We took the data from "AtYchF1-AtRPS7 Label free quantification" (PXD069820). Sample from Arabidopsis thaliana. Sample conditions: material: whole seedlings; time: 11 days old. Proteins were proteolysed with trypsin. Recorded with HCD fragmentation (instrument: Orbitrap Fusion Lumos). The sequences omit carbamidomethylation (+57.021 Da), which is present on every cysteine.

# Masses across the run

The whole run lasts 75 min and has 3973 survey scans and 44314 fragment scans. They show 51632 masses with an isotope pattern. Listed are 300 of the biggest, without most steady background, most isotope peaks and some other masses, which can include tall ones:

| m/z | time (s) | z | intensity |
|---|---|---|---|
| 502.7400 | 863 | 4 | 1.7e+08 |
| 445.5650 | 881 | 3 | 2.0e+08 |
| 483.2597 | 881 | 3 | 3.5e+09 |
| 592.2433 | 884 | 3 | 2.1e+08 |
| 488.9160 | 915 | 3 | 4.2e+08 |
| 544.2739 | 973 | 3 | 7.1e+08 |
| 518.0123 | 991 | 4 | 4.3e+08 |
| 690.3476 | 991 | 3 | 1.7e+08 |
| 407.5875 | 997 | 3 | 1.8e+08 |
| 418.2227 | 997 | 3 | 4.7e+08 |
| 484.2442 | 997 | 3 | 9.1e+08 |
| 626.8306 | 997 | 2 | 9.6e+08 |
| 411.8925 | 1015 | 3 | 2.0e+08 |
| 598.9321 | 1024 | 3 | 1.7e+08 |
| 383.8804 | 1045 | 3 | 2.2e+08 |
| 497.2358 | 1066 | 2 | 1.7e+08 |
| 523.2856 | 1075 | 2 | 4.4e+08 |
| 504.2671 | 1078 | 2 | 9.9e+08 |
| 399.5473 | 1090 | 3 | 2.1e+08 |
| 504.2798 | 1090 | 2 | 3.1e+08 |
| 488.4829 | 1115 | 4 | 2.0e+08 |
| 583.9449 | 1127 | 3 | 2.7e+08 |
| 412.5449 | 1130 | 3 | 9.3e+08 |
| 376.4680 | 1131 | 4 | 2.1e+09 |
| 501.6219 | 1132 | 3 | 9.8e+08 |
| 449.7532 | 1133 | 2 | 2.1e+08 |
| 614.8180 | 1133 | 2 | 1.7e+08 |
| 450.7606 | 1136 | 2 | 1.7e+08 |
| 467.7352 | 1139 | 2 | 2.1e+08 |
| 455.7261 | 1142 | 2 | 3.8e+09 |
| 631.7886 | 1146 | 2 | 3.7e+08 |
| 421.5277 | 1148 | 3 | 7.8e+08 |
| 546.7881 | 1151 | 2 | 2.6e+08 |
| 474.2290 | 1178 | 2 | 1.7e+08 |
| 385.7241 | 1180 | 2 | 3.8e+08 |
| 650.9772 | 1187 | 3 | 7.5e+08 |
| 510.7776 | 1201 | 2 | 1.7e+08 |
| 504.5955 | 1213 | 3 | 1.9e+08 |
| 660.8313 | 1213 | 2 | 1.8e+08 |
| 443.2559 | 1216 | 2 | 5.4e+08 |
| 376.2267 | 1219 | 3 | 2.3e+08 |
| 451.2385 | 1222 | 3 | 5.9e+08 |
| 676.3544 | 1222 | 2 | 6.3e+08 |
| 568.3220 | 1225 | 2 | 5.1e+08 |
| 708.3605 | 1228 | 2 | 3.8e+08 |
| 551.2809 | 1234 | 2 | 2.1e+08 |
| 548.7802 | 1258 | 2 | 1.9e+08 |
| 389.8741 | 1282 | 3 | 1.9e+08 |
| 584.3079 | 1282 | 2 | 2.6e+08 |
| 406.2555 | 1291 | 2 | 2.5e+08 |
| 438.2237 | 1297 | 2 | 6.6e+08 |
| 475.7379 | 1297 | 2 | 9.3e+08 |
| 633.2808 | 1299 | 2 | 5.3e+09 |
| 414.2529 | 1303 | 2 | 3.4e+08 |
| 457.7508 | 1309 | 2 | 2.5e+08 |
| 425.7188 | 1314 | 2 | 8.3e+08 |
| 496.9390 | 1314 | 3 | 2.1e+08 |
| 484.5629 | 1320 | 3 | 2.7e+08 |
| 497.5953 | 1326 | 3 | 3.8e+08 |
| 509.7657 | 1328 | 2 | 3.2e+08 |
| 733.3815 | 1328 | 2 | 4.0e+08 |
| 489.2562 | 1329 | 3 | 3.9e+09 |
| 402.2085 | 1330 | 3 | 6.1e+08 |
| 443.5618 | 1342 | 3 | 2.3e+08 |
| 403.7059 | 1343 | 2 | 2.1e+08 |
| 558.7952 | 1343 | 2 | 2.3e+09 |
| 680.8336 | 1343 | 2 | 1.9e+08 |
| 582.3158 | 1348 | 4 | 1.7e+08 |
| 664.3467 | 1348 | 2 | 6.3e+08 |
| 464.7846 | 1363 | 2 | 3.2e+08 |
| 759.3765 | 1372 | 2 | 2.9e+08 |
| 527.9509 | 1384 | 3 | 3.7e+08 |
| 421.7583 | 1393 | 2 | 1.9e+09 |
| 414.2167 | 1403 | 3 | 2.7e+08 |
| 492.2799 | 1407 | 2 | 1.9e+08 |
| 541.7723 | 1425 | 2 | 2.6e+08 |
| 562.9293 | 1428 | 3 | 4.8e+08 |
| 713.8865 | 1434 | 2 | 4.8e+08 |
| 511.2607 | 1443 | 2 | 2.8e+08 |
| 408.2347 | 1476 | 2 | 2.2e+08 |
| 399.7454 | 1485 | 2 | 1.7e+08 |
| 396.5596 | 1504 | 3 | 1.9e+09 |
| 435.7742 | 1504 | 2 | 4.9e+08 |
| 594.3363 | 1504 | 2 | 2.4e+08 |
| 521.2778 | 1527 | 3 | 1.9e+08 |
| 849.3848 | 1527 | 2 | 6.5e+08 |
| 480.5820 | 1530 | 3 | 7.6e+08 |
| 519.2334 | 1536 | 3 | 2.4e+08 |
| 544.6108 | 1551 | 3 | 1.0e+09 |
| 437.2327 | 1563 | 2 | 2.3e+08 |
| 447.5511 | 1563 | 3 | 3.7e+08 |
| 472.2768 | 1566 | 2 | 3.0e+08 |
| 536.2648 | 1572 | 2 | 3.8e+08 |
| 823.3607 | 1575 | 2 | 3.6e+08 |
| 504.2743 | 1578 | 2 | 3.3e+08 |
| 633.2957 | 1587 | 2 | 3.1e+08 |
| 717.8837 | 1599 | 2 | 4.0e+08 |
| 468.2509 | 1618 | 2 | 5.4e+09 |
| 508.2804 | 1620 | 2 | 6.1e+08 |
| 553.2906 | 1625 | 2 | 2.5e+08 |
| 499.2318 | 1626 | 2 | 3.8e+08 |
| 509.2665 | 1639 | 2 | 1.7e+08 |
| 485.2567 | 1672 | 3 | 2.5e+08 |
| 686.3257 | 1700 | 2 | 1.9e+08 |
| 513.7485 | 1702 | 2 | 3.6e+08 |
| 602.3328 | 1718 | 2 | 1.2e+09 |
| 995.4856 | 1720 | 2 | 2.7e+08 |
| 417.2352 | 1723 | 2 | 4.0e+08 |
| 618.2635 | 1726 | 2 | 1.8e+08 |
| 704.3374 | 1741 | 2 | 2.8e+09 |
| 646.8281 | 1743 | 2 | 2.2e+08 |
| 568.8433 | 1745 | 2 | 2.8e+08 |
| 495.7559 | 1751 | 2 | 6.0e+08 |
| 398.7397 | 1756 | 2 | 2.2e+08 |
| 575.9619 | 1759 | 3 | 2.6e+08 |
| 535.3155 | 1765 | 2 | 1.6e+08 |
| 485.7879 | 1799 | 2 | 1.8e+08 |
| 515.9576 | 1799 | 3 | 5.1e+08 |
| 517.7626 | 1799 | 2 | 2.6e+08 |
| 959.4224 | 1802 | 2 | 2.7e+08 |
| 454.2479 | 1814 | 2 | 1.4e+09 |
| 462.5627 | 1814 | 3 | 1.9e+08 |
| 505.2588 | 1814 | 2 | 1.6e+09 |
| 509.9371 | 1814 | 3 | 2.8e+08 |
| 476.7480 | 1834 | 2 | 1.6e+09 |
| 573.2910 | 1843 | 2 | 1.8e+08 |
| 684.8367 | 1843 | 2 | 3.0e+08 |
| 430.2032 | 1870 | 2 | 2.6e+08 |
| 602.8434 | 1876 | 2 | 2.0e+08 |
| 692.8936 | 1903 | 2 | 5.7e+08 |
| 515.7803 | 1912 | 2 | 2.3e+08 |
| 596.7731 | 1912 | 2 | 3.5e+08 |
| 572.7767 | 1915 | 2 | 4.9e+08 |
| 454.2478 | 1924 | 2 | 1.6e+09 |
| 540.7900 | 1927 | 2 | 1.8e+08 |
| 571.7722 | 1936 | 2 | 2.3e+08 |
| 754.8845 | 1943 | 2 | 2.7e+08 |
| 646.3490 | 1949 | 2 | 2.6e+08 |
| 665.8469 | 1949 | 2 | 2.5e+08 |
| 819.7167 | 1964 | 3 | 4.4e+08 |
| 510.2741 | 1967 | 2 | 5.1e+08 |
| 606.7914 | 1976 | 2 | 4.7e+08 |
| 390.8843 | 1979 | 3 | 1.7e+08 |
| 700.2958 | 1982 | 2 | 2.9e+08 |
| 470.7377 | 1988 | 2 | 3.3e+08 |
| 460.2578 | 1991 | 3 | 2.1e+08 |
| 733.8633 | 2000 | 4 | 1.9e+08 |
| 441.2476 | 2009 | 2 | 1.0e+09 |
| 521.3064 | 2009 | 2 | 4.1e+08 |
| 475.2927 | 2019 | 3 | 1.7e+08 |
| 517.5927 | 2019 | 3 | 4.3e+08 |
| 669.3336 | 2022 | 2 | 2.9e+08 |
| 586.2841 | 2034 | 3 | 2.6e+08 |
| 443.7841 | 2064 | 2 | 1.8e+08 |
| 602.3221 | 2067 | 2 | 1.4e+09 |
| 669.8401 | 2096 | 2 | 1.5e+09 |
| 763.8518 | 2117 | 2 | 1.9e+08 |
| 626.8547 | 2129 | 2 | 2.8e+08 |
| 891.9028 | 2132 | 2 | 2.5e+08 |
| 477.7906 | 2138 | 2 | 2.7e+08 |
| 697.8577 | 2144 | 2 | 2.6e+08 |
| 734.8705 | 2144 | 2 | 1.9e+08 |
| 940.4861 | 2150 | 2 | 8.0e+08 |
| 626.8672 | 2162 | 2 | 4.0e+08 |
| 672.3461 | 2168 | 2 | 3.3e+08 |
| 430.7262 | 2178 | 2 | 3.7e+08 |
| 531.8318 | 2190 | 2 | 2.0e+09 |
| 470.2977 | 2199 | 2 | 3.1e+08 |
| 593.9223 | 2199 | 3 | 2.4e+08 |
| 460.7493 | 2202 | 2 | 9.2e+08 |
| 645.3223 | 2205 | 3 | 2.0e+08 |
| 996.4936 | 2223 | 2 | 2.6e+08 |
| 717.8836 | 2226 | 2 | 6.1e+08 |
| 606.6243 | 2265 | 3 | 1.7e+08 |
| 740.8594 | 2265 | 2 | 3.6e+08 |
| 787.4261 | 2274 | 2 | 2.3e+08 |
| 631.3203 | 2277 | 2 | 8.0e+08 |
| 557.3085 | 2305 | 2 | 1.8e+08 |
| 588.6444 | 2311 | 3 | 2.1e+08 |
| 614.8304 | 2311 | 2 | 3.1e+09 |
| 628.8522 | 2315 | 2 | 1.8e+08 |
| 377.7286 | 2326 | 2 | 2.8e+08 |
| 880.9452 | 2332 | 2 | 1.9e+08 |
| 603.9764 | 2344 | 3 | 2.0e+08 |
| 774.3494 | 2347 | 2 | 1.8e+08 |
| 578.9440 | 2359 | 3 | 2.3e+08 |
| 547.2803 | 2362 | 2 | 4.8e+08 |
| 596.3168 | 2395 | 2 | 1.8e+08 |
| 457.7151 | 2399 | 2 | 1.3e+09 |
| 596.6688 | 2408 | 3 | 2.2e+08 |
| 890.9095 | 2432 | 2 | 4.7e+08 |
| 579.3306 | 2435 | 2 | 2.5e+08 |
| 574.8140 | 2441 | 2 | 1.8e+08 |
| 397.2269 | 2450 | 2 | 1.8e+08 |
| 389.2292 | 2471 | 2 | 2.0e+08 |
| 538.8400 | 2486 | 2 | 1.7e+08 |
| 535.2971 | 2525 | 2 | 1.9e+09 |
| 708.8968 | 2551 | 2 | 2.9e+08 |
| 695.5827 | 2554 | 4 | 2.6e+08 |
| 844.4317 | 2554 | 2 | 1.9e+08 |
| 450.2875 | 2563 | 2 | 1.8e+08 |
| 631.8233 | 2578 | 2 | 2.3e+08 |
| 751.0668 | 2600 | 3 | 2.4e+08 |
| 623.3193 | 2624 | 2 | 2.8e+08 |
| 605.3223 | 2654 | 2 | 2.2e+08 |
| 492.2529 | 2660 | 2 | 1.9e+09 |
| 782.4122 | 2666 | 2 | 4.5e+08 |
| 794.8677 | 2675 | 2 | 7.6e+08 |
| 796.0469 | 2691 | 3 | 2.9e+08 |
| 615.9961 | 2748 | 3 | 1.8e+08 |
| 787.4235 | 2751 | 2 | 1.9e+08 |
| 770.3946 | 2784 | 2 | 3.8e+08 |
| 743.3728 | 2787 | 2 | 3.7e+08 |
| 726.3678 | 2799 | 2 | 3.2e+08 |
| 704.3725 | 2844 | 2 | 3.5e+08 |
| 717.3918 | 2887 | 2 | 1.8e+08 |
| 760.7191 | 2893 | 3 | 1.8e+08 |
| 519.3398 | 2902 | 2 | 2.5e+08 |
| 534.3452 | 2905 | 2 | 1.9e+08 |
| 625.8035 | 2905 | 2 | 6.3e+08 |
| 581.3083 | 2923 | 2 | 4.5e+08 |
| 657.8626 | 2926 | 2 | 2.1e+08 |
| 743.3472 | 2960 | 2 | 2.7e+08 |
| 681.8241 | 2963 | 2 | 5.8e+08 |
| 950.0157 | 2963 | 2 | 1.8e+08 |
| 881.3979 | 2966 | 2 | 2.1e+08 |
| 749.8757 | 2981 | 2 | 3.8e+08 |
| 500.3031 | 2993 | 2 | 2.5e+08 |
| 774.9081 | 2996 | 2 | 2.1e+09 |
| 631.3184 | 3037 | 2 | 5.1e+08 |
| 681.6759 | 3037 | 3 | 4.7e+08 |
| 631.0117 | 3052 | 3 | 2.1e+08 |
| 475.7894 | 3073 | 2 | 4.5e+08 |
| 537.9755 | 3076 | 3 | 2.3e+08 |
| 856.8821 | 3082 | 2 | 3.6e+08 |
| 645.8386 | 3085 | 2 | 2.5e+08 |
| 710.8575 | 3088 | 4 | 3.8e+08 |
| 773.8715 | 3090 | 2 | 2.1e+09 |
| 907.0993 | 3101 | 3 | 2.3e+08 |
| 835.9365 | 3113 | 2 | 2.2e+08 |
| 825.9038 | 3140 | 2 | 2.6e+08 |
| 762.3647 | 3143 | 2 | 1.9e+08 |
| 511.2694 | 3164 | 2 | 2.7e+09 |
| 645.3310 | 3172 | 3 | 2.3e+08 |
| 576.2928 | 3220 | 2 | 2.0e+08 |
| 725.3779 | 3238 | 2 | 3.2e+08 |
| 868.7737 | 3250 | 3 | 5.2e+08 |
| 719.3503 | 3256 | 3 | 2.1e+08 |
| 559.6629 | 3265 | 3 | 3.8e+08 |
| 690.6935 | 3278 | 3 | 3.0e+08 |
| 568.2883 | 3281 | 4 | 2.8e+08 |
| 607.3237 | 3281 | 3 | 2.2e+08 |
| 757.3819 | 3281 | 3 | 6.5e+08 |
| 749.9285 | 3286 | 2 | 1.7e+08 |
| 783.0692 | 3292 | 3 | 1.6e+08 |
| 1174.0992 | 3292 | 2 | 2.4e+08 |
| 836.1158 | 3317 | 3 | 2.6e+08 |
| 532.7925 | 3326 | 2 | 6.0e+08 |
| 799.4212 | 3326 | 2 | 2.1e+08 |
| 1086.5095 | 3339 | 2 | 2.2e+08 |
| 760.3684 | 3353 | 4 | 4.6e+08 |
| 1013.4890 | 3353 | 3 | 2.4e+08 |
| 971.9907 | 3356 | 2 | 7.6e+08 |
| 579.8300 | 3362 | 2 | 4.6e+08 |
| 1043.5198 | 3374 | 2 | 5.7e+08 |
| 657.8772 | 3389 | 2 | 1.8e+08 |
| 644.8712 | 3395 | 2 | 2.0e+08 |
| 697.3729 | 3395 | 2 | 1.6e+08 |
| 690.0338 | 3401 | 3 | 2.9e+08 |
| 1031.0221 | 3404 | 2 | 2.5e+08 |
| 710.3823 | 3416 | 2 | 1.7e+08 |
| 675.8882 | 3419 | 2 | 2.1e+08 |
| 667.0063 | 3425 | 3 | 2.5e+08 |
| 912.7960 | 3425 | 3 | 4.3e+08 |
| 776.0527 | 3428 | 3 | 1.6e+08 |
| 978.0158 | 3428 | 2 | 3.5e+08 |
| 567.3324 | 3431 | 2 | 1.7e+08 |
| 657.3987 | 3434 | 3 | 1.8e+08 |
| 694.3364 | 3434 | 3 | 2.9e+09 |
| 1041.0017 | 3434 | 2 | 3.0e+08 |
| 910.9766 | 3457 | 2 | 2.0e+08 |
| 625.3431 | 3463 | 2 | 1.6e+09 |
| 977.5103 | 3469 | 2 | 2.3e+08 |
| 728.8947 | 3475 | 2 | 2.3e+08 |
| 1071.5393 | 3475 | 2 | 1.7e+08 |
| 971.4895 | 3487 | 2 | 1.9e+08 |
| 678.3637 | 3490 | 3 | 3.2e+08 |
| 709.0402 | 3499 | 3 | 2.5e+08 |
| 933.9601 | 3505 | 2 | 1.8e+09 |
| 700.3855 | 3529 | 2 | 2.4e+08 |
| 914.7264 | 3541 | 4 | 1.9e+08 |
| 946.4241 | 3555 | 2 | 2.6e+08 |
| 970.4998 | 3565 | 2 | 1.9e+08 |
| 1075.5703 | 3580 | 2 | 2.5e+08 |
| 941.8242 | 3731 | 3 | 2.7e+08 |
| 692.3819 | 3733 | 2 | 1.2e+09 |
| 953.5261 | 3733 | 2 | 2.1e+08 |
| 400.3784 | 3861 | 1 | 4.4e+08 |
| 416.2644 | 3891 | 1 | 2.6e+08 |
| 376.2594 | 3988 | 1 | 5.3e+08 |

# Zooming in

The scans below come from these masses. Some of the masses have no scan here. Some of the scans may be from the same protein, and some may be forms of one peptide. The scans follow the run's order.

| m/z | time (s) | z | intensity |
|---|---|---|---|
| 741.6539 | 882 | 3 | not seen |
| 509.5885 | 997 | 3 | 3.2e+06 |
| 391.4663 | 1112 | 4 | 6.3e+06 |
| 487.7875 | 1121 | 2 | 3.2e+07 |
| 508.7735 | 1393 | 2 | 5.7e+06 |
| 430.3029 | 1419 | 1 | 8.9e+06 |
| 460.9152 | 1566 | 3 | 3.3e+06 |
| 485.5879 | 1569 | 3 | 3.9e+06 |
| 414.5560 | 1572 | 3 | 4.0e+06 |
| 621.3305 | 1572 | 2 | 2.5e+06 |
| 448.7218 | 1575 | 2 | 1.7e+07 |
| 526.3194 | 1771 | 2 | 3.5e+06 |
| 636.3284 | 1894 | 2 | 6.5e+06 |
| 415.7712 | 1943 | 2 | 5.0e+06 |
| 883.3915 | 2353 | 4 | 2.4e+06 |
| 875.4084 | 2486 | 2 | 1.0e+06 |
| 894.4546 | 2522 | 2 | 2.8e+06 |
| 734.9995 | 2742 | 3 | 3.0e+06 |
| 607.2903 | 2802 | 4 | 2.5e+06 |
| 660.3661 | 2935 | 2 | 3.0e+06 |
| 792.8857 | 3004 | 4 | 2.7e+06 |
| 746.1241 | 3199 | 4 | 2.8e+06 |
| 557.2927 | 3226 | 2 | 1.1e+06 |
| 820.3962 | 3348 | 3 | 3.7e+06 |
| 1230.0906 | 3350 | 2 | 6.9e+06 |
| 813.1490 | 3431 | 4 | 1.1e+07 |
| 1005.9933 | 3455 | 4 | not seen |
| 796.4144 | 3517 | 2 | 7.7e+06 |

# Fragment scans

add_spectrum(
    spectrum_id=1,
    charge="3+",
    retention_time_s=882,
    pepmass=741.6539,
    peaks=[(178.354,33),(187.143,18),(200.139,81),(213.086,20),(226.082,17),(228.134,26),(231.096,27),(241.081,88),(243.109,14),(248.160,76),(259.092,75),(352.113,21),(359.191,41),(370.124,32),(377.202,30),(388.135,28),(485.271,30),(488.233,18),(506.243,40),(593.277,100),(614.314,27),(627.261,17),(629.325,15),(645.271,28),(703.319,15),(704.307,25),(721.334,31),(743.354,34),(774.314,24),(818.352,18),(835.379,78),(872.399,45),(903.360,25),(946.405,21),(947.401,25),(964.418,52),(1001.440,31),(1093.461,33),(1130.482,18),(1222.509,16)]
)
What each peak is: 248.160 is y2 +TK, 377.202 is y3 +E, 506.243 is y4 +E, 593.277 is y5 +S, 721.334 is y6 +Q, 835.379 is y7 +N, 964.418 is y8 +E, 1093.461 is y9 +E, 1222.509 is y10 +E, 228.134 is b2 +NL, 485.271 is b4 +KE, 614.314 is b5 +E, 743.354 is b6 +E, 872.399 is b7 +E, 1001.440 is b8 +E, 1130.482 is b9 +E, 359.191 is y3-18, 488.233 is y4-18, 703.319 is y6-18, 704.307 is y6-17, 818.352 is y7-17, 946.405 is y8-18, 947.401 is y8-17, 200.139 is a2, 213.086 is int(ET-18), 231.096 is int(ET), 241.081 is int(EE-18), 243.109 is int(NQ), 259.092 is int(EE), 370.124 is int(EEE-18), 388.135 is int(EEE)
Peptide: NLKEEEEEEEENQSEETK
Posterior probability: 99%
Close rivals: none close
From: Cytosolic sulfotransferase 8 (SOT8, Q9FX56)

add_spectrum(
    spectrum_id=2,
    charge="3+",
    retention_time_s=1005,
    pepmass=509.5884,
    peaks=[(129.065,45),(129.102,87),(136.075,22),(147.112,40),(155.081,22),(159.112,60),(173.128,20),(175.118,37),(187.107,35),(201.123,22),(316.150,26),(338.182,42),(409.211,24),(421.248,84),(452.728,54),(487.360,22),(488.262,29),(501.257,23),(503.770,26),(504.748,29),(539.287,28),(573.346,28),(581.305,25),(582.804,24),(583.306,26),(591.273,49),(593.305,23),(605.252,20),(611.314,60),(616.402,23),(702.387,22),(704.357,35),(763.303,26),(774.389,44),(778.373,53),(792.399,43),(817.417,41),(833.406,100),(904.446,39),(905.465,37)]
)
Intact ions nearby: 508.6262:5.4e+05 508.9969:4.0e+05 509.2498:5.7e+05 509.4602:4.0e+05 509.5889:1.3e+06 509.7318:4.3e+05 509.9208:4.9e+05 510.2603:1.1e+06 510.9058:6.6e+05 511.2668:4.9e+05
What each peak is: -
Peptide: none found

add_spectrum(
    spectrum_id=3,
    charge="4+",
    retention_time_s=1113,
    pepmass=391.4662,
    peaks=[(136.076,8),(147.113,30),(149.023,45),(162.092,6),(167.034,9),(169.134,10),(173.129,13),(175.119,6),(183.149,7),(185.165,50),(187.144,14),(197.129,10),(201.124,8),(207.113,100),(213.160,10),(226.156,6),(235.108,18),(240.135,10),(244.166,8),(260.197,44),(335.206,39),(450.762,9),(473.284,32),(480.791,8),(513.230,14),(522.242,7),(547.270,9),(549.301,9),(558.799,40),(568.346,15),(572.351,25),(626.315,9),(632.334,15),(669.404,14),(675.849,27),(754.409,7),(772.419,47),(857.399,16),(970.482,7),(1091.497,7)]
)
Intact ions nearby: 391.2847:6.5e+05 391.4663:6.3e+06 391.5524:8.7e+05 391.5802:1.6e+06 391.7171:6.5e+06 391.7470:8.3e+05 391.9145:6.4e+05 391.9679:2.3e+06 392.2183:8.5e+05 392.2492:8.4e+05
What each peak is: 147.113 is y1 +K, 260.197 is y2 +L, 547.270 is y5 +GDD, 772.419 is y7 +PK, 450.762 is y8^2 +K, 558.799 is y10^2 +SE, 632.334 is y11^2 +F, 675.849 is y12^2 +S, 213.160 is b2 +VI, 754.409 is y7-18, 185.165 is a2, 513.230 is int(PKGDD), 626.315 is int(PKGDDL)
Peptide: VISFSEKPKGDDLK
Posterior probability: 99%
Close rivals: none close
From: Glucose-1-phosphate adenylyltransferase large subunit 1, chloroplastic (ADG2, P55229)

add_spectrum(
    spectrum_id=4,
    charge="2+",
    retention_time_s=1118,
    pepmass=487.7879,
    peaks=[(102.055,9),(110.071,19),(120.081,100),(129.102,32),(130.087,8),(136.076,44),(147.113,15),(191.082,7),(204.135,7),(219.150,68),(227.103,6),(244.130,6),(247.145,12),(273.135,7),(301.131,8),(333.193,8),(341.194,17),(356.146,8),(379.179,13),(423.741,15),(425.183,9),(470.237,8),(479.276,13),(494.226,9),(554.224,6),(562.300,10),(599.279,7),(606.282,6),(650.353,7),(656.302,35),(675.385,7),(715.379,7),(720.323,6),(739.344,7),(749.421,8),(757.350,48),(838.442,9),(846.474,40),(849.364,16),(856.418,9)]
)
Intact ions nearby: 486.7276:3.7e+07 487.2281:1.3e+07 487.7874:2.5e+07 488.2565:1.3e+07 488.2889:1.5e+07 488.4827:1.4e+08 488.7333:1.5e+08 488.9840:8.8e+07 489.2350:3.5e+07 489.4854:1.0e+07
What each peak is: 147.113 is y1 +K, 650.353 is y5, 749.421 is y6 +V, 846.474 is y7 +P, 423.741 is y7^2, 715.379 is b6, 129.102 is y1-18, 130.087 is y1-17, 479.276 is parent-17^2, 120.081 is imm. F
Peptide: KPVDQFLK
Posterior probability: 99%
Close rivals: none close
From: Probable mitochondrial-processing peptidase subunit alpha-1, mitochondrial (MPPalpha1, Q9ZU25) (or a close relative)
Further peaks fit a co-eluting peptide: FVYDKSPEEVTGEEHGK (4+, m/z 488.48): 204.135 is y2, 247.145 is b2, 341.194 is y3, 470.237 is y4, 599.279 is y5, 656.302 is y6, 757.350 is y7, 856.418 is y8

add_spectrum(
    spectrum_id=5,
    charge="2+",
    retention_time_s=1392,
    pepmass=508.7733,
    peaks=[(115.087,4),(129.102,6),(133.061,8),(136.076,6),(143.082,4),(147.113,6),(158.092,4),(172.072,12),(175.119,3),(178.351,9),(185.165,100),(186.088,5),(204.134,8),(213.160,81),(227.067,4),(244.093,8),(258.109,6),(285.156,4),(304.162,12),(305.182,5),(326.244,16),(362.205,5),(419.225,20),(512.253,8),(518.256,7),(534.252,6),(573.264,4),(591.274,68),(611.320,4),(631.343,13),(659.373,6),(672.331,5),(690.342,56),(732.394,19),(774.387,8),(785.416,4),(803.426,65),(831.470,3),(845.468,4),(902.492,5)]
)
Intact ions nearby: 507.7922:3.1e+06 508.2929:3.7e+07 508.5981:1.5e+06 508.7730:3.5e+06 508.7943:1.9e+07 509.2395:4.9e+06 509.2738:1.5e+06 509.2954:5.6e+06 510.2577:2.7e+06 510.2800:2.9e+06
What each peak is: 175.119 is y1 +R, 304.162 is y2 +E, 518.256 is y4 +VD, 631.343 is y5 +I, 732.394 is y6 +T, 845.468 is y7 +L, 172.072 is b2 +GN, 285.156 is b3 +L, 158.092 is y1-17
Peptide: GNLTIVDER
Posterior probability: 90%
Close rivals: none close
From: Citrate synthase 2, peroxisomal (CSY2, Q9LXS6)

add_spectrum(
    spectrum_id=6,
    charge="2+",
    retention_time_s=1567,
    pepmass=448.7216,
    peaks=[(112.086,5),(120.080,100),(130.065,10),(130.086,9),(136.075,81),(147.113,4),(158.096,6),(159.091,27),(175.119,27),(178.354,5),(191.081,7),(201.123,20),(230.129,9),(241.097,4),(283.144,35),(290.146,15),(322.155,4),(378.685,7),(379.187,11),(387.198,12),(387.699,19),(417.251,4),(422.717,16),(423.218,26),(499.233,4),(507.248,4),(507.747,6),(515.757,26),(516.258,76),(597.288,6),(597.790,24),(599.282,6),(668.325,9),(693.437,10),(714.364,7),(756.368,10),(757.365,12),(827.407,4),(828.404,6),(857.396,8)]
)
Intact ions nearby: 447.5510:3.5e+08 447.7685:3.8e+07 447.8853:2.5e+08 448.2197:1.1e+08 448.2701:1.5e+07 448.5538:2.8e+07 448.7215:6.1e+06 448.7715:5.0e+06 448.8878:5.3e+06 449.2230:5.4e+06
What each peak is: 147.113 is y1 +K, 597.288 is y5, 668.325 is y6 +A, 130.086 is y1-17, 290.146 is y5-18^2, 201.123 is a2, 120.080 is imm. F
Peptide: DIADFTSK
Posterior probability: 60%
Close rivals: none close
From: Probable mitochondrial-processing peptidase subunit alpha-1, mitochondrial (MPPalpha1, Q9ZU25) (or a close relative), if the peptide is right

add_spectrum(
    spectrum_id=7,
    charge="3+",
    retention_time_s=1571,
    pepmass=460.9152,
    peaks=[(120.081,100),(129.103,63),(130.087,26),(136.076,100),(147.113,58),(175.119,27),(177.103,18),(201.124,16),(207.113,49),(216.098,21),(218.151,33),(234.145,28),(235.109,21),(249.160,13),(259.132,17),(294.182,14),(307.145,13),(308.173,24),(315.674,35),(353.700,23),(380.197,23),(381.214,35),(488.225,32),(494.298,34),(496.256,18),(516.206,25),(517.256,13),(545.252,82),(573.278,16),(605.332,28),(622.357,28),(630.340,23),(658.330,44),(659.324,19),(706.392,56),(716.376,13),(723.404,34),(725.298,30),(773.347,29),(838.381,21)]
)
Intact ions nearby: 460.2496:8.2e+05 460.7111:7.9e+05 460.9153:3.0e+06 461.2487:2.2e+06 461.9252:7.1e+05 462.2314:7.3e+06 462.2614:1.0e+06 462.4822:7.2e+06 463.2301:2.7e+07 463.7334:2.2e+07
What each peak is: 147.113 is y1 +K, 218.151 is y2 +A, 381.214 is y3 +Y, 494.298 is y4 +L, 622.357 is y5 +Q, 723.404 is y6 +T, 545.252 is b4, 658.330 is b5 +L, 380.197 is b6^2 +T, 129.103 is y1-18, 130.087 is y1-17, 201.124 is y2-17, 605.332 is y5-17, 517.256 is a4, 630.340 is a5, 207.113 is int(YA-28), 235.109 is int(YA), 136.076 is imm. Y
Peptide: IRDCLTQLYAK
Posterior probability: 99%
Close rivals: none close
From: phosphoenolpyruvate carboxylase (AT9943_LOCUS9249, A0A7G2EJX0)

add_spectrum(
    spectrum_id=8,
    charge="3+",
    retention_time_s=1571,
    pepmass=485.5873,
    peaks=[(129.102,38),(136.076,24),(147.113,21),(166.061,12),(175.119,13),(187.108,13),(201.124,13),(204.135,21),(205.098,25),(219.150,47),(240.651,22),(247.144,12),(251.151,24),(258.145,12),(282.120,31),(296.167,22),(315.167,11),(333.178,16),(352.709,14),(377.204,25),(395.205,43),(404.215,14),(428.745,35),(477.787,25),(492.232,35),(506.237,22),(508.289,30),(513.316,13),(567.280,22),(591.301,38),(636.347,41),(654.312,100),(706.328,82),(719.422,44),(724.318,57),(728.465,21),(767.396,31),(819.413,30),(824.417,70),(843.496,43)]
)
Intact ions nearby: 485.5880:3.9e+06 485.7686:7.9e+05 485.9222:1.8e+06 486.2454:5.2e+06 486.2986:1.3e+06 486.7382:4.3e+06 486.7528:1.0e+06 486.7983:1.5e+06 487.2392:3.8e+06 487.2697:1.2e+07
What each peak is: 147.113 is y1 +K, 377.204 is y3 +TE, 492.232 is y4 +D, 591.301 is y5 +V, 706.328 is y6 +D, 819.413 is y7 +I, 282.120 is b3 +GSH, 395.205 is b4 +I, 508.289 is b5 +I, 636.347 is b6 +Q, 129.102 is y1-18, 258.145 is y2-18
Peptide: GSHIIQIDVDTEK
Posterior probability: 99%
Close rivals: none close
From: Selenium-binding protein 1 (SBP1, O23264)
Further peaks fit a co-eluting peptide: FGISYAEGK (2+, m/z 486.25): 204.135 is y2, 205.098 is b2, 333.178 is y3, 404.215 is y4, 567.280 is y5, 654.312 is y6, 767.396 is y7, 824.417 is y8

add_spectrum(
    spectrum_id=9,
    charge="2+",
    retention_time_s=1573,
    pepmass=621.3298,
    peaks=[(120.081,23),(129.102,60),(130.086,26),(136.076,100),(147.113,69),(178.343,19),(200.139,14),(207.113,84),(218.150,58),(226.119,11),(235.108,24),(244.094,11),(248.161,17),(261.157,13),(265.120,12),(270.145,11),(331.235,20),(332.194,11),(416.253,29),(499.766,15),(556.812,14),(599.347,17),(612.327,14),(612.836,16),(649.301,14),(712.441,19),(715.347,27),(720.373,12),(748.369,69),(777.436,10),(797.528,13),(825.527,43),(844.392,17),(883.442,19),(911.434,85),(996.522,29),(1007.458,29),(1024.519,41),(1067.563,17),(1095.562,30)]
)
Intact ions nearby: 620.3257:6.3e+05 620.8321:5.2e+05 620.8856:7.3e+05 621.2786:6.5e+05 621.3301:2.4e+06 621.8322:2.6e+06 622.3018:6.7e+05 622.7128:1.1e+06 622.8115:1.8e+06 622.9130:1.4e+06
What each peak is: 147.113 is y1 +K, 218.150 is y2 +A, 331.235 is y3 +L, 556.812 is y9^2, 649.301 is b5, 748.369 is b6 +V, 911.434 is b7 +Y, 1024.519 is b8 +L, 1095.562 is b9 +A, 129.102 is y1-18, 130.086 is y1-17, 200.139 is y2-18, 720.373 is a6, 883.442 is a7, 996.522 is a8, 1067.563 is a9, 612.327 is parent-18^2, 120.081 is imm. F, 136.076 is imm. Y
Peptide: ERDTFVYLAK
Posterior probability: 99%
Close rivals: none close
From: phosphoenolpyruvate carboxylase (AT9943_LOCUS9249, A0A7G2EJX0)

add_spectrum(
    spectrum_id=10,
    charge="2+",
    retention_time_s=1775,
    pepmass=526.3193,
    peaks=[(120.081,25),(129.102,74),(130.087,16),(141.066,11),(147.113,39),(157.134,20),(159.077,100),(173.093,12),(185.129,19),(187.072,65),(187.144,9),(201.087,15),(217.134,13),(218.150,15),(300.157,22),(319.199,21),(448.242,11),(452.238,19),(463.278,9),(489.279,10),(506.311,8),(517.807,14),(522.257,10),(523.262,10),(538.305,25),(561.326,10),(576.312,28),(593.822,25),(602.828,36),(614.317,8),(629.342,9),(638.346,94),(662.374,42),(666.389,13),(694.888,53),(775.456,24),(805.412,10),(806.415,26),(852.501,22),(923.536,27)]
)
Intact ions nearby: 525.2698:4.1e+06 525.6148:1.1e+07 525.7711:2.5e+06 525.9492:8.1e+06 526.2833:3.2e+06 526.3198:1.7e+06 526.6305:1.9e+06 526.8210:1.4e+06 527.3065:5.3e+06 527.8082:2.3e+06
What each peak is: 147.113 is y1 +K, 852.501 is y7, 923.536 is y8 +A, 129.102 is y1-18, 130.087 is y1-17, 517.807 is parent-17^2, 120.081 is imm. F
Peptide: KAAVQFFLK
Posterior probability: 90%
Close rivals: none close
From: Hsp70-Hsp90 organizing protein 1 (HOP1, Q9LNB6)
Further peaks fit a co-eluting peptide: DALAEGDKITLETAK (3+, m/z 525.61): 187.072 is b2, 218.150 is y2, 300.157 is b3, 319.199 is y3, 448.242 is y4, 561.326 is y5, 662.374 is y6, 775.456 is y7

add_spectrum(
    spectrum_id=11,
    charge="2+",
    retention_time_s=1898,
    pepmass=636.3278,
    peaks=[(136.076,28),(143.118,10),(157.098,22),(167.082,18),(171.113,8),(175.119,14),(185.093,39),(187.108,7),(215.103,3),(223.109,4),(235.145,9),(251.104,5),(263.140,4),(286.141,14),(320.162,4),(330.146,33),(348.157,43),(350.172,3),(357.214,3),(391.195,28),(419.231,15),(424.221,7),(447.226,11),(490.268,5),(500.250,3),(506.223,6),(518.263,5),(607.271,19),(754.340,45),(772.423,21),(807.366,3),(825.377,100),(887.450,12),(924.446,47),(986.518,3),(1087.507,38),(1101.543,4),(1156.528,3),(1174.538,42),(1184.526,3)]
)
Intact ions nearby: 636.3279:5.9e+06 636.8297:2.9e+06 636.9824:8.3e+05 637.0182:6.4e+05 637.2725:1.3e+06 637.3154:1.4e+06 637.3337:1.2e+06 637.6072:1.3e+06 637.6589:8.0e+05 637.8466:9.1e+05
What each peak is: 772.423 is y7, 887.450 is y8 +D, 986.518 is y9 +V, 1101.543 is y10 +D, 171.113 is b2 +GL, 286.141 is b3 +D, 143.118 is a2
Peptide: GLDVDPTNEALK
Posterior probability: 90%
Close rivals: none close
From: Hsp70-Hsp90 organizing protein 1 (HOP1, Q9LNB6)

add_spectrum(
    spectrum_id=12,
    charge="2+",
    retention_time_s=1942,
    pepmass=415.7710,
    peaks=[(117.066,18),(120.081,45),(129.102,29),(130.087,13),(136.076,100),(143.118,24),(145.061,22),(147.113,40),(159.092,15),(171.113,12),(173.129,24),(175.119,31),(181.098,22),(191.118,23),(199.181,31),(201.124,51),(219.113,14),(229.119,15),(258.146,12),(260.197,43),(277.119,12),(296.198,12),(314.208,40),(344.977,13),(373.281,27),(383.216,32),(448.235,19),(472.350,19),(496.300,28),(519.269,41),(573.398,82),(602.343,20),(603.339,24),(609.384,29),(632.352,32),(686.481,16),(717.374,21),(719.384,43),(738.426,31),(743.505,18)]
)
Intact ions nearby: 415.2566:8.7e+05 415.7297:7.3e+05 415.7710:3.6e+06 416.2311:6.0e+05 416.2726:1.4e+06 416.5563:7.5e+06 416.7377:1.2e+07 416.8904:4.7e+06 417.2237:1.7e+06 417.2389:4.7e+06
What each peak is: 147.113 is y1 +K, 260.197 is y2 +L, 373.281 is y3 +I, 472.350 is y4 +V, 573.398 is y5 +T, 686.481 is y6 +I, 743.505 is y7 +G, 145.061 is b2 +SG, 258.146 is b3 +I, 129.102 is y1-18, 130.087 is y1-17, 117.066 is a2, 296.198 is int(ITV-18), 314.208 is int(ITV)
Peptide: SGITVILK
Posterior probability: 99%
Close rivals: none close
From: Glucose-1-phosphate adenylyltransferase large subunit 1, chloroplastic (ADG2, P55229)
Further peaks fit a co-eluting peptide: YQAFELIHAR (3+, m/z 416.56): 175.119 is y1, 383.216 is y3, 496.300 is y4, 609.384 is y5, 738.426 is y6

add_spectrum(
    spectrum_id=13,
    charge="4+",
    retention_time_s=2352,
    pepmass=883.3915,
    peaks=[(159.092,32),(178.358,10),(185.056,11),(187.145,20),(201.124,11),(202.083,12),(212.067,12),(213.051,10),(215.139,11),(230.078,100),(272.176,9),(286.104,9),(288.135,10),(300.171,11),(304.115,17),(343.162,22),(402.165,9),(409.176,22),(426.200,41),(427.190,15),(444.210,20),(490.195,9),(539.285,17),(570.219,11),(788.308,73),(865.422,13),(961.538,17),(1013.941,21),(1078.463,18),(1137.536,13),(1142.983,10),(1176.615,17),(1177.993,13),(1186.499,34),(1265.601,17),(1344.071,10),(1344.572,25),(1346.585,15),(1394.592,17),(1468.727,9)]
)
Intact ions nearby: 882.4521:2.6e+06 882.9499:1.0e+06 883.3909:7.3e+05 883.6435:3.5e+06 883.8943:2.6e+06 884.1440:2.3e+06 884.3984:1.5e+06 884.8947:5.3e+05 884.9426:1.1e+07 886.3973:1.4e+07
What each peak is: 788.308 is y9, 1346.585 is y15, 1013.941 is y22^2, 1078.463 is y23^2 +E, 1142.983 is y24^2 +E, 1186.499 is y25^2 +S, 1344.071 is y28^2 +SDI, 1394.592 is y29^2 +T, 230.078 is b2 +DN, 343.162 is b3 +L, 444.210 is b4 +T, 1177.993 is y25-17^2, 212.067 is b2-18, 213.051 is b2-17, 426.200 is b4-18, 539.285 is b5-18, 202.083 is a2, 187.145 is int(LT-28), 201.124 is int(IS), 215.139 is int(LT), 272.176 is int(LW-28), 286.104 is int(TSD-18), 288.135 is int(WT), 300.171 is int(LW), 304.115 is int(TSD), 490.195 is int(WTSD), 159.092 is imm. W, 1344.572 is y28^2+i
Peptide: DNLTLWTSDISEEGGDDAHKTNGSAKPGAGGDDAE
Posterior probability: 90%
Close rivals: none close
From: phosphoenolpyruvate carboxylase (AT9943_LOCUS9249, A0A7G2EJX0)

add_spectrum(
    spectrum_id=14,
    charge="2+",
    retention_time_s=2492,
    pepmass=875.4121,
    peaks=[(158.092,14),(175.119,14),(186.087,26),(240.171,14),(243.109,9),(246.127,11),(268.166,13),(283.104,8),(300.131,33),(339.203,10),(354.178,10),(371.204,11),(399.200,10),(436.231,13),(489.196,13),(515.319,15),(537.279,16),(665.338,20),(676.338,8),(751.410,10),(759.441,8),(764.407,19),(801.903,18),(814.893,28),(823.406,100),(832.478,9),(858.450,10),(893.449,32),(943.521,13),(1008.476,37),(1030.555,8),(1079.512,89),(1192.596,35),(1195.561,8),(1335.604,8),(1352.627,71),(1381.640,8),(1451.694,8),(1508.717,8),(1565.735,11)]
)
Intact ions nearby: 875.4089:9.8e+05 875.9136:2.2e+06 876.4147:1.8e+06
What each peak is: 515.319 is y5, 759.441 is y7 +PF, 943.521 is y9 +PS, 1030.555 is y10 +S, 489.196 is b5
Peptide: [Acetyl]-SSSNACASPSPFPAVTK
Posterior probability: 90%
Close rivals: none close
From: Chalcone--flavanone isomerase 1 (CHI1, P41088)
Further peaks fit a co-eluting peptide: NAGGVCIADEVQTGFGR (2+, m/z 875.91): 175.119 is y1, 186.087 is b2, 243.109 is b3, 300.131 is b4, 399.200 is b5, 436.231 is y4, 537.279 is y5, 665.338 is y6, 764.407 is y7, 893.449 is y8, 1008.476 is y9, 1079.512 is y10, 1192.596 is y11, 1352.627 is y12, 1451.694 is y13, 1508.717 is y14, 1565.735 is y15

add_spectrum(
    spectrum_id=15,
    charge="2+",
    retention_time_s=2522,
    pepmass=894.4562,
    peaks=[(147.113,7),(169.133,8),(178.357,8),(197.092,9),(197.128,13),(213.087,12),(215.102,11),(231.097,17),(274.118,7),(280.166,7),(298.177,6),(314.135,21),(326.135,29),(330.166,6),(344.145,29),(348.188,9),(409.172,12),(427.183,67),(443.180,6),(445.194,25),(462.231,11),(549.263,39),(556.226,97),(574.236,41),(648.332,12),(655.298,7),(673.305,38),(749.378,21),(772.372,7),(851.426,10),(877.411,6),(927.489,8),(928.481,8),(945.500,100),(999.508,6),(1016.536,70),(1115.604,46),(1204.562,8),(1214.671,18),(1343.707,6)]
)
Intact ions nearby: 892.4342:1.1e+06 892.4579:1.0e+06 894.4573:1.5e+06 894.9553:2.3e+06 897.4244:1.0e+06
What each peak is: 147.113 is y1 +K, 348.188 is y4 +GGS, 462.231 is y5 +N, 549.263 is y6 +S, 648.332 is y7 +V, 749.378 is y8 +T, 945.500 is y10 +PV, 1016.536 is y11 +A, 1115.604 is y12 +V, 1214.671 is y13 +V, 1343.707 is y14 +E, 215.102 is b2 +[Acetyl]-AT, 344.145 is b3 +E, 445.194 is b4 +T, 574.236 is b5 +E, 673.305 is b6 +V, 772.372 is b7 +V, 927.489 is y10-18, 928.481 is y10-17, 999.508 is y11-17, 197.092 is b2-18, 326.135 is b3-18, 427.183 is b4-18, 556.226 is b5-18, 655.298 is b6-18, 169.133 is int(PV-28), 197.128 is int(PV), 213.087 is int(TE-18), 231.097 is int(TE), 280.166 is int(PVT-18), 298.177 is int(PVT), 330.166 is int(TEV)
Peptide: [Acetyl]-ATETEVVAPVTVSNGGSK
Posterior probability: 99%
Close rivals: none close
From: Selenium-binding protein 1 (SBP1, O23264)

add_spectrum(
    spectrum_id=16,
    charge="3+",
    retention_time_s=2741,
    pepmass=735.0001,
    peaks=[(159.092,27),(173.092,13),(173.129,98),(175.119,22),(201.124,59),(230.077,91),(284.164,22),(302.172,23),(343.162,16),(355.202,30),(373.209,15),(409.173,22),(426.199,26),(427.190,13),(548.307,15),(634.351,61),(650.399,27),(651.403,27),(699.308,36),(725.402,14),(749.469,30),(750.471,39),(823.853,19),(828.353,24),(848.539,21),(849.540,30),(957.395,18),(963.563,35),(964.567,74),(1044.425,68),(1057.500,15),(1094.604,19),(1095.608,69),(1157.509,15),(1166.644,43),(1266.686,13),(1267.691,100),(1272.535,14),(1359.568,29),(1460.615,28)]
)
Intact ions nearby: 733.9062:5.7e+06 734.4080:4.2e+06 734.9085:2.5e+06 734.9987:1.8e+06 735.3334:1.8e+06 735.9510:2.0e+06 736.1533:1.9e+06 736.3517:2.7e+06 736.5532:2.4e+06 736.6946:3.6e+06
What each peak is: 699.308 is y7, 828.353 is y8 +E, 957.395 is y9 +E, 1044.425 is y10 +S, 1157.509 is y11 +I, 1272.535 is y12 +D, 1359.568 is y13 +S, 1460.615 is y14 +T, 823.853 is y15^2 +W, 230.077 is b2 +DN, 343.162 is b3 +L, 426.199 is b4-18, 159.092 is imm. W
Peptide: DNLTLWTSDISEEGGDDAHK
Posterior probability: 99%
Close rivals: none close
From: phosphoenolpyruvate carboxylase (AT9943_LOCUS9249, A0A7G2EJX0)
Further peaks fit a co-eluting peptide: TVTAMDVVYALKR (2+, m/z 733.91): 175.119 is y1, 201.124 is b2, 302.172 is b3, 373.209 is b4, 650.399 is y5, 749.469 is y6, 848.539 is y7, 963.563 is y8, 1094.604 is y9, 1266.686 is y11

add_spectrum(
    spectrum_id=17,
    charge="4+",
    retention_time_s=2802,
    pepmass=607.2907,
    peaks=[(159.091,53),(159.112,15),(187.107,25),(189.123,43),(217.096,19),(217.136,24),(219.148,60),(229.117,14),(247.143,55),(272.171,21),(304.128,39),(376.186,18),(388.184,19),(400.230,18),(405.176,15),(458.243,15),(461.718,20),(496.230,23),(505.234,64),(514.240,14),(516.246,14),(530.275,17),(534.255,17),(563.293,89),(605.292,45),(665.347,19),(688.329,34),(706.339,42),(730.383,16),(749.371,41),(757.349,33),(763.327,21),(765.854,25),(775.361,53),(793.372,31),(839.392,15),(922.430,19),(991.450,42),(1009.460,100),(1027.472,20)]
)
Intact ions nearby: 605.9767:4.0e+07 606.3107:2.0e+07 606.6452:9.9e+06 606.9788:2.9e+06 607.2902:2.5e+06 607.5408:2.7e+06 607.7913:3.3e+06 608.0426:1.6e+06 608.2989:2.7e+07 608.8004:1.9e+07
What each peak is: 272.171 is y2 +PR, 400.230 is y3 +Q, 563.293 is y4 +Y, 749.371 is y5 +W, 765.854 is b13^2, 839.392 is b14^2 +F, 159.091 is imm. W
Peptide: WEKPGHSPLYGYDFWYQPR
Posterior probability: 90%
Close rivals: none close
From: Selenium-binding protein 1 (SBP1, O23264)

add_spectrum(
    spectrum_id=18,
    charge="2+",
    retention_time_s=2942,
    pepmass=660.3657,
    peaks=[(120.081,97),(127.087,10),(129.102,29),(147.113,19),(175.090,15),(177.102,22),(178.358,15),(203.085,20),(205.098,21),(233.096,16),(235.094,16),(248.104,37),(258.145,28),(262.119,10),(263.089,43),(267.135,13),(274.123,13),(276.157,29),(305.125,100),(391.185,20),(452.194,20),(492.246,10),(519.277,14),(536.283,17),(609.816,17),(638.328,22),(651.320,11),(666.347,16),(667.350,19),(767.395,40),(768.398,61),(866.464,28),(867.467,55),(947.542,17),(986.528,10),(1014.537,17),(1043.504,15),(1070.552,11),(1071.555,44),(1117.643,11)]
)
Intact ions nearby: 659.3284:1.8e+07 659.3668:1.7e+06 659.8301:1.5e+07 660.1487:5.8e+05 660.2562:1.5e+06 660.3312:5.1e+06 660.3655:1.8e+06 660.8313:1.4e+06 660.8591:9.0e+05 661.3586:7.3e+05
What each peak is: 147.113 is y1 +K, 947.542 is y9, 1117.643 is y11 +AV, 203.085 is b2 +AM, 274.123 is b3 +A, 129.102 is y1-18, 175.090 is a2
Peptide: AMAVDTTILGLSK
Posterior probability: 90%
Close rivals: none close
From: Glucose-1-phosphate adenylyltransferase large subunit 1, chloroplastic (ADG2, P55229)

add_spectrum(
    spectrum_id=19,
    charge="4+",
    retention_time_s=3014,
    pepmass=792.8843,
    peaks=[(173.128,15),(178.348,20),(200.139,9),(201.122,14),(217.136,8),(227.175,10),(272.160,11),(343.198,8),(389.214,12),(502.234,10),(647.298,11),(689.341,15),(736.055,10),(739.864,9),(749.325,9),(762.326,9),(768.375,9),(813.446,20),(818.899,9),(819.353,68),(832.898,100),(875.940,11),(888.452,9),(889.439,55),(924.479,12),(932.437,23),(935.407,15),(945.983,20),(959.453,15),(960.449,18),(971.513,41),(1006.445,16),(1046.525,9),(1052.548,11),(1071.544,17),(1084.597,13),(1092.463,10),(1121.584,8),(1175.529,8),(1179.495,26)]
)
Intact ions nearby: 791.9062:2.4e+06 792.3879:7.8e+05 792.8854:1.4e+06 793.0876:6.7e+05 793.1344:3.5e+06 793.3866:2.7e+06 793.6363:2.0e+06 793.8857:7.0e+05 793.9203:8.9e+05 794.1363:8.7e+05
What each peak is: 389.214 is y4, 647.298 is y6 +EE, 762.326 is y7 +D, 819.353 is y8 +G, 932.437 is y9 +L, 1092.463 is y10 +C, 1179.495 is y11 +S, 272.160 is b3 +TGL, 343.198 is b4 +A, 689.341 is b13^2, 739.864 is b14^2 +T, 768.375 is b15^2 +G, 832.898 is b16^2 +E, 889.439 is b17^2 +I, 945.983 is b18^2 +L, 200.139 is y2-18, 201.122 is y2-17, 227.175 is int(IL)
Peptide: TGLAFPHTAHCLATGEILVSCLGDEEGNAK
Posterior probability: 99%
Close rivals: none close
From: Selenium-binding protein 1 (SBP1, O23264)
Further peaks fit a co-eluting peptide: MLEQIGTPEALDLR (2+, m/z 793.42): 502.234 is b4, 813.446 is y7, 971.513 is y9, 1084.597 is y10

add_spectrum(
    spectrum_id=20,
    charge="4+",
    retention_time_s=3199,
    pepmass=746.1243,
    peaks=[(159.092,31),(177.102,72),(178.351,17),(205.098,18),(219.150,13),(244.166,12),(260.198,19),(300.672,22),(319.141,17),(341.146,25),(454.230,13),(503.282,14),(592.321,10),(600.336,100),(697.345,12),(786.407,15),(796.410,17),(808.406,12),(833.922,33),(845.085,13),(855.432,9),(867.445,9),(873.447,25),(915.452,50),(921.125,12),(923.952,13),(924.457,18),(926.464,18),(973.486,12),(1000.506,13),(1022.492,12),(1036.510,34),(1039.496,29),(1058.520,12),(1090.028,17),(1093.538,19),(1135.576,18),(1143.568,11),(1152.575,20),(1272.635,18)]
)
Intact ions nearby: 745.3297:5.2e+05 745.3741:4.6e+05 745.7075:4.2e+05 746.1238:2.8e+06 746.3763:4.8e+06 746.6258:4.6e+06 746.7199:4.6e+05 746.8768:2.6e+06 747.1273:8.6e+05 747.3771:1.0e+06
What each peak is: 260.198 is y2 +IK, 503.282 is y5 +GGE, 600.336 is y6 +P, 300.672 is y6^2, 786.407 is y7 +W, 873.447 is y8 +S, 1036.510 is y9 +Y, 1135.576 is y10 +V, 1272.635 is y11 +H, 833.922 is y15^2, 915.452 is y16^2 +Y, 1000.506 is y18^2 +GL, 1093.538 is y20^2 +AD, 926.464 is y25^3, 205.098 is b2 +GF, 319.141 is b3 +N, 697.345 is b6 +LQH, 796.410 is b7 +V, 867.445 is b8 +A, 1039.496 is b10 +DG, 1152.575 is b11 +L, 855.432 is b16^2, 923.952 is b17^2 +H, 973.486 is b18^2 +V, 1090.028 is b20-17^2, 177.102 is a2, 341.146 is int(PGGE), 454.230 is int(PGGEI), 159.092 is imm. W, 924.457 is b17^2+i
Peptide: GFNLQHVADGLYGSHLHVYSWPGGEIK
Posterior probability: 99%
Close rivals: none close
From: Selenium-binding protein 1 (SBP1, O23264)

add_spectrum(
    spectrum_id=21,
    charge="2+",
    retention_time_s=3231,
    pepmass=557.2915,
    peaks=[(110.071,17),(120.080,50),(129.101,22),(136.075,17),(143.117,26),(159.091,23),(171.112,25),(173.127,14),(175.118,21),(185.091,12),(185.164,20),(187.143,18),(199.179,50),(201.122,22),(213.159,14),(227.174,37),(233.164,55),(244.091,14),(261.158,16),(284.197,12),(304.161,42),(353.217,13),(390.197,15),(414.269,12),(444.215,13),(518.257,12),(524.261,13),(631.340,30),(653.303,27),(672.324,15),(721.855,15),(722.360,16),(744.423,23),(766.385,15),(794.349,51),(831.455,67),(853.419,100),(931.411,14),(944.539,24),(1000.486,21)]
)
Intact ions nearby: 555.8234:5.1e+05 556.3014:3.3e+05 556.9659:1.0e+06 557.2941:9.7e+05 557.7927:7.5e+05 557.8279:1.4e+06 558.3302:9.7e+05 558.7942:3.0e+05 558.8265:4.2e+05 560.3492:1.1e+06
What each peak is: 175.118 is y1 +R, 524.261 is y3 +WY, 653.303 is y4 +E, 766.385 is y5 +I, 853.419 is y6 +S, 1000.486 is y7 +F, 261.158 is b2 +LF, 233.164 is a2, 120.080 is imm. F, 136.075 is imm. Y, 159.091 is imm. W
Peptide: LFSIEWYR
Posterior probability: 99%
Close rivals: none close
From: phosphoenolpyruvate carboxylase (AT9943_LOCUS9249, A0A7G2EJX0)

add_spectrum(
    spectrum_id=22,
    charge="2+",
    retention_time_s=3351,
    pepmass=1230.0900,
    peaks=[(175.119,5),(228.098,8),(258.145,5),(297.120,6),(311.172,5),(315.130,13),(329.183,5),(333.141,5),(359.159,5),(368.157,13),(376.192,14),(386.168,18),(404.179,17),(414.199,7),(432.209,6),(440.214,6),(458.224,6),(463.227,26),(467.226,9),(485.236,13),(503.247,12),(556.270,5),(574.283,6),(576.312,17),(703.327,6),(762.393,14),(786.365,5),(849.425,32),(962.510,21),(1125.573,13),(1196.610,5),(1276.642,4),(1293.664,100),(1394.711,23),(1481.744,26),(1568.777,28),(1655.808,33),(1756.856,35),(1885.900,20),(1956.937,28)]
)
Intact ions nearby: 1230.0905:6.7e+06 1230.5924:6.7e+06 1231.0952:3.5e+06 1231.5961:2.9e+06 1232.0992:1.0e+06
What each peak is: 175.119 is y1 +R, 376.192 is y4 +GGS, 463.227 is y5 +S, 576.312 is y6 +L, 762.393 is y7 +W, 849.425 is y8 +S, 962.510 is y9 +L, 1125.573 is y10 +Y, 1196.610 is y11 +A, 1293.664 is y12 +P, 1394.711 is y13 +T, 1481.744 is y14 +S, 1568.777 is y15 +S, 1655.808 is y16 +S, 1756.856 is y17 +T, 1885.900 is y18 +E, 1956.937 is y19 +A, 333.141 is b4, 404.179 is b5 +A, 503.247 is b6 +V, 574.283 is b7 +A, 703.327 is b8 +E, 1276.642 is y12-17, 228.098 is b3-18, 315.130 is b4-18, 386.168 is b5-18, 485.236 is b6-18, 556.270 is b7-18, 786.365 is b9-18, 258.145 is int(SAV), 329.183 is int(SAVA)
Peptide: ASSSAVAETSSSTPAYLSWLSGGSR
Posterior probability: 99%
Close rivals: none close
From: Probable mitochondrial-processing peptidase subunit alpha-1, mitochondrial (MPPalpha1, Q9ZU25)

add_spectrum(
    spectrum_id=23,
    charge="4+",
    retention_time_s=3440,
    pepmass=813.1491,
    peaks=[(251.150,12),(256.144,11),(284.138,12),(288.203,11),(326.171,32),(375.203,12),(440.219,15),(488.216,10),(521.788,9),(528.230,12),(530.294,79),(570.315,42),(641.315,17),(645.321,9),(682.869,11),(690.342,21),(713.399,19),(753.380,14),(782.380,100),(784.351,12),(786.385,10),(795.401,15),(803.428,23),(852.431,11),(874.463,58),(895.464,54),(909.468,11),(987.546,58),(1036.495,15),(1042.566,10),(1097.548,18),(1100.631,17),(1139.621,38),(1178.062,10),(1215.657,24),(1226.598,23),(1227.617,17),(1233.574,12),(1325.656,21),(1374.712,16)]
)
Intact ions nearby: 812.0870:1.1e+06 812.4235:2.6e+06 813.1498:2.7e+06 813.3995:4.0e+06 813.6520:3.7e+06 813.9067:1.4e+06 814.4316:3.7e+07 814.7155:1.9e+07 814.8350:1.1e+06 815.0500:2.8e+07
What each peak is: -
Peptide: no confident match

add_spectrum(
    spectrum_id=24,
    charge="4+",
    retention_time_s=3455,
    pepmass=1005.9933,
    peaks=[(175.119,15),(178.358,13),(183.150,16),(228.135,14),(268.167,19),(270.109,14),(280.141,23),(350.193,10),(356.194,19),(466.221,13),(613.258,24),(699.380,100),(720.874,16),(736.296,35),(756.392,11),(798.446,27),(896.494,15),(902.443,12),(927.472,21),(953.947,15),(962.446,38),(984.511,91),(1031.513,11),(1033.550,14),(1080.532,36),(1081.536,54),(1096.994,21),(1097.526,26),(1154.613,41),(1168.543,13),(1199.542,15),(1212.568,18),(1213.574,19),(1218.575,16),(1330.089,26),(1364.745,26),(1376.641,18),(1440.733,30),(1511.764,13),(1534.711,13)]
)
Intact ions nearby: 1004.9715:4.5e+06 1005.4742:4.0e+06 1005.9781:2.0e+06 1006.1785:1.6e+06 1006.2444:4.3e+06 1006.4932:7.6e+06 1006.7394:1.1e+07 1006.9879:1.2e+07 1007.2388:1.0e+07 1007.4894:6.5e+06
What each peak is: 175.119 is y1 +R, 896.494 is y8, 1033.550 is y9 +H, 1440.733 is y12 +PYF, 720.874 is y12^2, 1511.764 is y13 +A, 756.392 is y13^2, 902.443 is y15^2 +YE, 1168.543 is y20^2
Peptide: IASETTPNPAASIGLYVDCGSIYEAPYFHGATHLLER
Posterior probability: 60%
Close rivals: none close
From: Probable mitochondrial-processing peptidase subunit alpha-1, mitochondrial (MPPalpha1, Q9ZU25), if the peptide is right

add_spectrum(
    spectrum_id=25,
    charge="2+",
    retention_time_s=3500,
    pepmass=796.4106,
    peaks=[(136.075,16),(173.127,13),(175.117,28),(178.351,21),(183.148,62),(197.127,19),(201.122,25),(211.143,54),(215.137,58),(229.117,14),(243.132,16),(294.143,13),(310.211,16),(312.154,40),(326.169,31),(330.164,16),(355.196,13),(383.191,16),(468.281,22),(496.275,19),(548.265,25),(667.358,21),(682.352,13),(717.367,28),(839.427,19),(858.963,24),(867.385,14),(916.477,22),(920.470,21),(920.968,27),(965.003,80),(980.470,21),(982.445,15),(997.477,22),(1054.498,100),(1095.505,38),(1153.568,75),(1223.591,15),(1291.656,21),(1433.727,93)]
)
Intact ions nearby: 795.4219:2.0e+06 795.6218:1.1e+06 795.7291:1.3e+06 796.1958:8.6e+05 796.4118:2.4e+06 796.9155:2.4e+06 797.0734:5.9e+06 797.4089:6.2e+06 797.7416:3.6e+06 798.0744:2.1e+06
What each peak is: 175.117 is y1 +R, 667.358 is y5, 997.477 is y9, 1054.498 is y10 +G, 1153.568 is y11 +V, 682.352 is y13^2 +PI, 229.117 is b2 +DL, 326.169 is b3 +P, 201.122 is a2, 310.211 is int(PIV)
Peptide: DLPIVGGTGDFIMTR
Posterior probability: 99%
Close rivals: none close
From: Dirigent protein 14 (DIR14, Q9T019)

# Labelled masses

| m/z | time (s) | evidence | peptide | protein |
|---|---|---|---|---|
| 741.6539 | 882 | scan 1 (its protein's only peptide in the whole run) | NLKEEEEEEEENQSEETK | SOT8 (rests on one peptide) |
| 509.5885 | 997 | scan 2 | not assigned | - |
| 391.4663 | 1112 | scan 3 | VISFSEKPKGDDLK | ADG2 |
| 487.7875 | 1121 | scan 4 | KPVDQFLK | MPPalpha1 (or a close relative) |
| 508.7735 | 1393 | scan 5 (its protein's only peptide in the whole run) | GNLTIVDER | CSY2 (rests on one peptide) |
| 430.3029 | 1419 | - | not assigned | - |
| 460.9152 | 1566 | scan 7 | IRDCLTQLYAK | phosphoenolpyruvate carboxylase (A0A7G2EJX0) |
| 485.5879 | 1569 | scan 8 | GSHIIQIDVDTEK | SBP1 |
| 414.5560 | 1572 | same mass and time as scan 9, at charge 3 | ERDTFVYLAK | phosphoenolpyruvate carboxylase (A0A7G2EJX0) |
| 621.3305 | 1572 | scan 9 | ERDTFVYLAK | phosphoenolpyruvate carboxylase (A0A7G2EJX0) |
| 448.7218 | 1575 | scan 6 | DIADFTSK (uncertain) | MPPalpha1 (or a close relative), if the peptide is right |
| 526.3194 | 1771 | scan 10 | KAAVQFFLK | HOP1 |
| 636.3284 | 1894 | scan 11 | GLDVDPTNEALK | HOP1 |
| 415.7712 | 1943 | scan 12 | SGITVILK | ADG2 |
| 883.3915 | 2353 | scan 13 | DNLTLWTSDISEEGGDDAHKTNGSAKPGAGGDDAE | phosphoenolpyruvate carboxylase (A0A7G2EJX0) |
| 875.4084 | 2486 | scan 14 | [Acetyl]-SSSNACASPSPFPAVTK | CHI1 |
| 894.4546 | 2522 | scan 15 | [Acetyl]-ATETEVVAPVTVSNGGSK | SBP1 |
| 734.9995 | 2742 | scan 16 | DNLTLWTSDISEEGGDDAHK | phosphoenolpyruvate carboxylase (A0A7G2EJX0) |
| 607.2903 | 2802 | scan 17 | WEKPGHSPLYGYDFWYQPR | SBP1 |
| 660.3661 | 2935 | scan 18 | AMAVDTTILGLSK | ADG2 |
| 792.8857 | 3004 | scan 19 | TGLAFPHTAHCLATGEILVSCLGDEEGNAK | SBP1 |
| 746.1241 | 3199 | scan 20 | GFNLQHVADGLYGSHLHVYSWPGGEIK | SBP1 |
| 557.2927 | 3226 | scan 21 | LFSIEWYR | phosphoenolpyruvate carboxylase (A0A7G2EJX0) |
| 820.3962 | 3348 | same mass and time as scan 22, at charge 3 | ASSSAVAETSSSTPAYLSWLSGGSR | MPPalpha1 |
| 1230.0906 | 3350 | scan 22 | ASSSAVAETSSSTPAYLSWLSGGSR | MPPalpha1 |
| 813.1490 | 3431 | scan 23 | not assigned | - |
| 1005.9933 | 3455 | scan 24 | IASETTPNPAASIGLYVDCGSIYEAPYFHGATHLLER (uncertain) | MPPalpha1, if the peptide is right |
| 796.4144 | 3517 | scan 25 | DLPIVGGTGDFIMTR | DIR14 |

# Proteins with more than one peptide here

- Scans 3, 12 and 18: 3 peptides of Glucose-1-phosphate adenylyltransferase large subunit 1, chloroplastic (ADG2, P55229). These scans cover residues 265-291 and 505-512 of its 522 residues.
- Scans 4 and 22: 2 peptides of Probable mitochondrial-processing peptidase subunit alpha-1, mitochondrial (MPPalpha1, Q9ZU25). These scans cover residues 26-50 and 452-459 of its 503 residues. 1 of the peptides could also come from a close relative. Scans 6 and 24 may belong here too.
- Scans 7, 9, 13, 16 and 21: 5 peptides of phosphoenolpyruvate carboxylase (AT9943_LOCUS9249, A0A7G2EJX0). These scans cover residues 188-198, 574-581, 964-973 and 1187-1221 of its 1221 residues.
- Scans 8, 15, 17, 19 and 20: 5 peptides of Selenium-binding protein 1 (SBP1, O23264). These scans cover residues 2-19, 148-177, 194-212, 230-256 and 439-451 of its 490 residues.
- Scans 10 and 11: 2 peptides of Hsp70-Hsp90 organizing protein 1 (HOP1, Q9LNB6). These scans cover residues 96-107 and 457-465 of its 572 residues.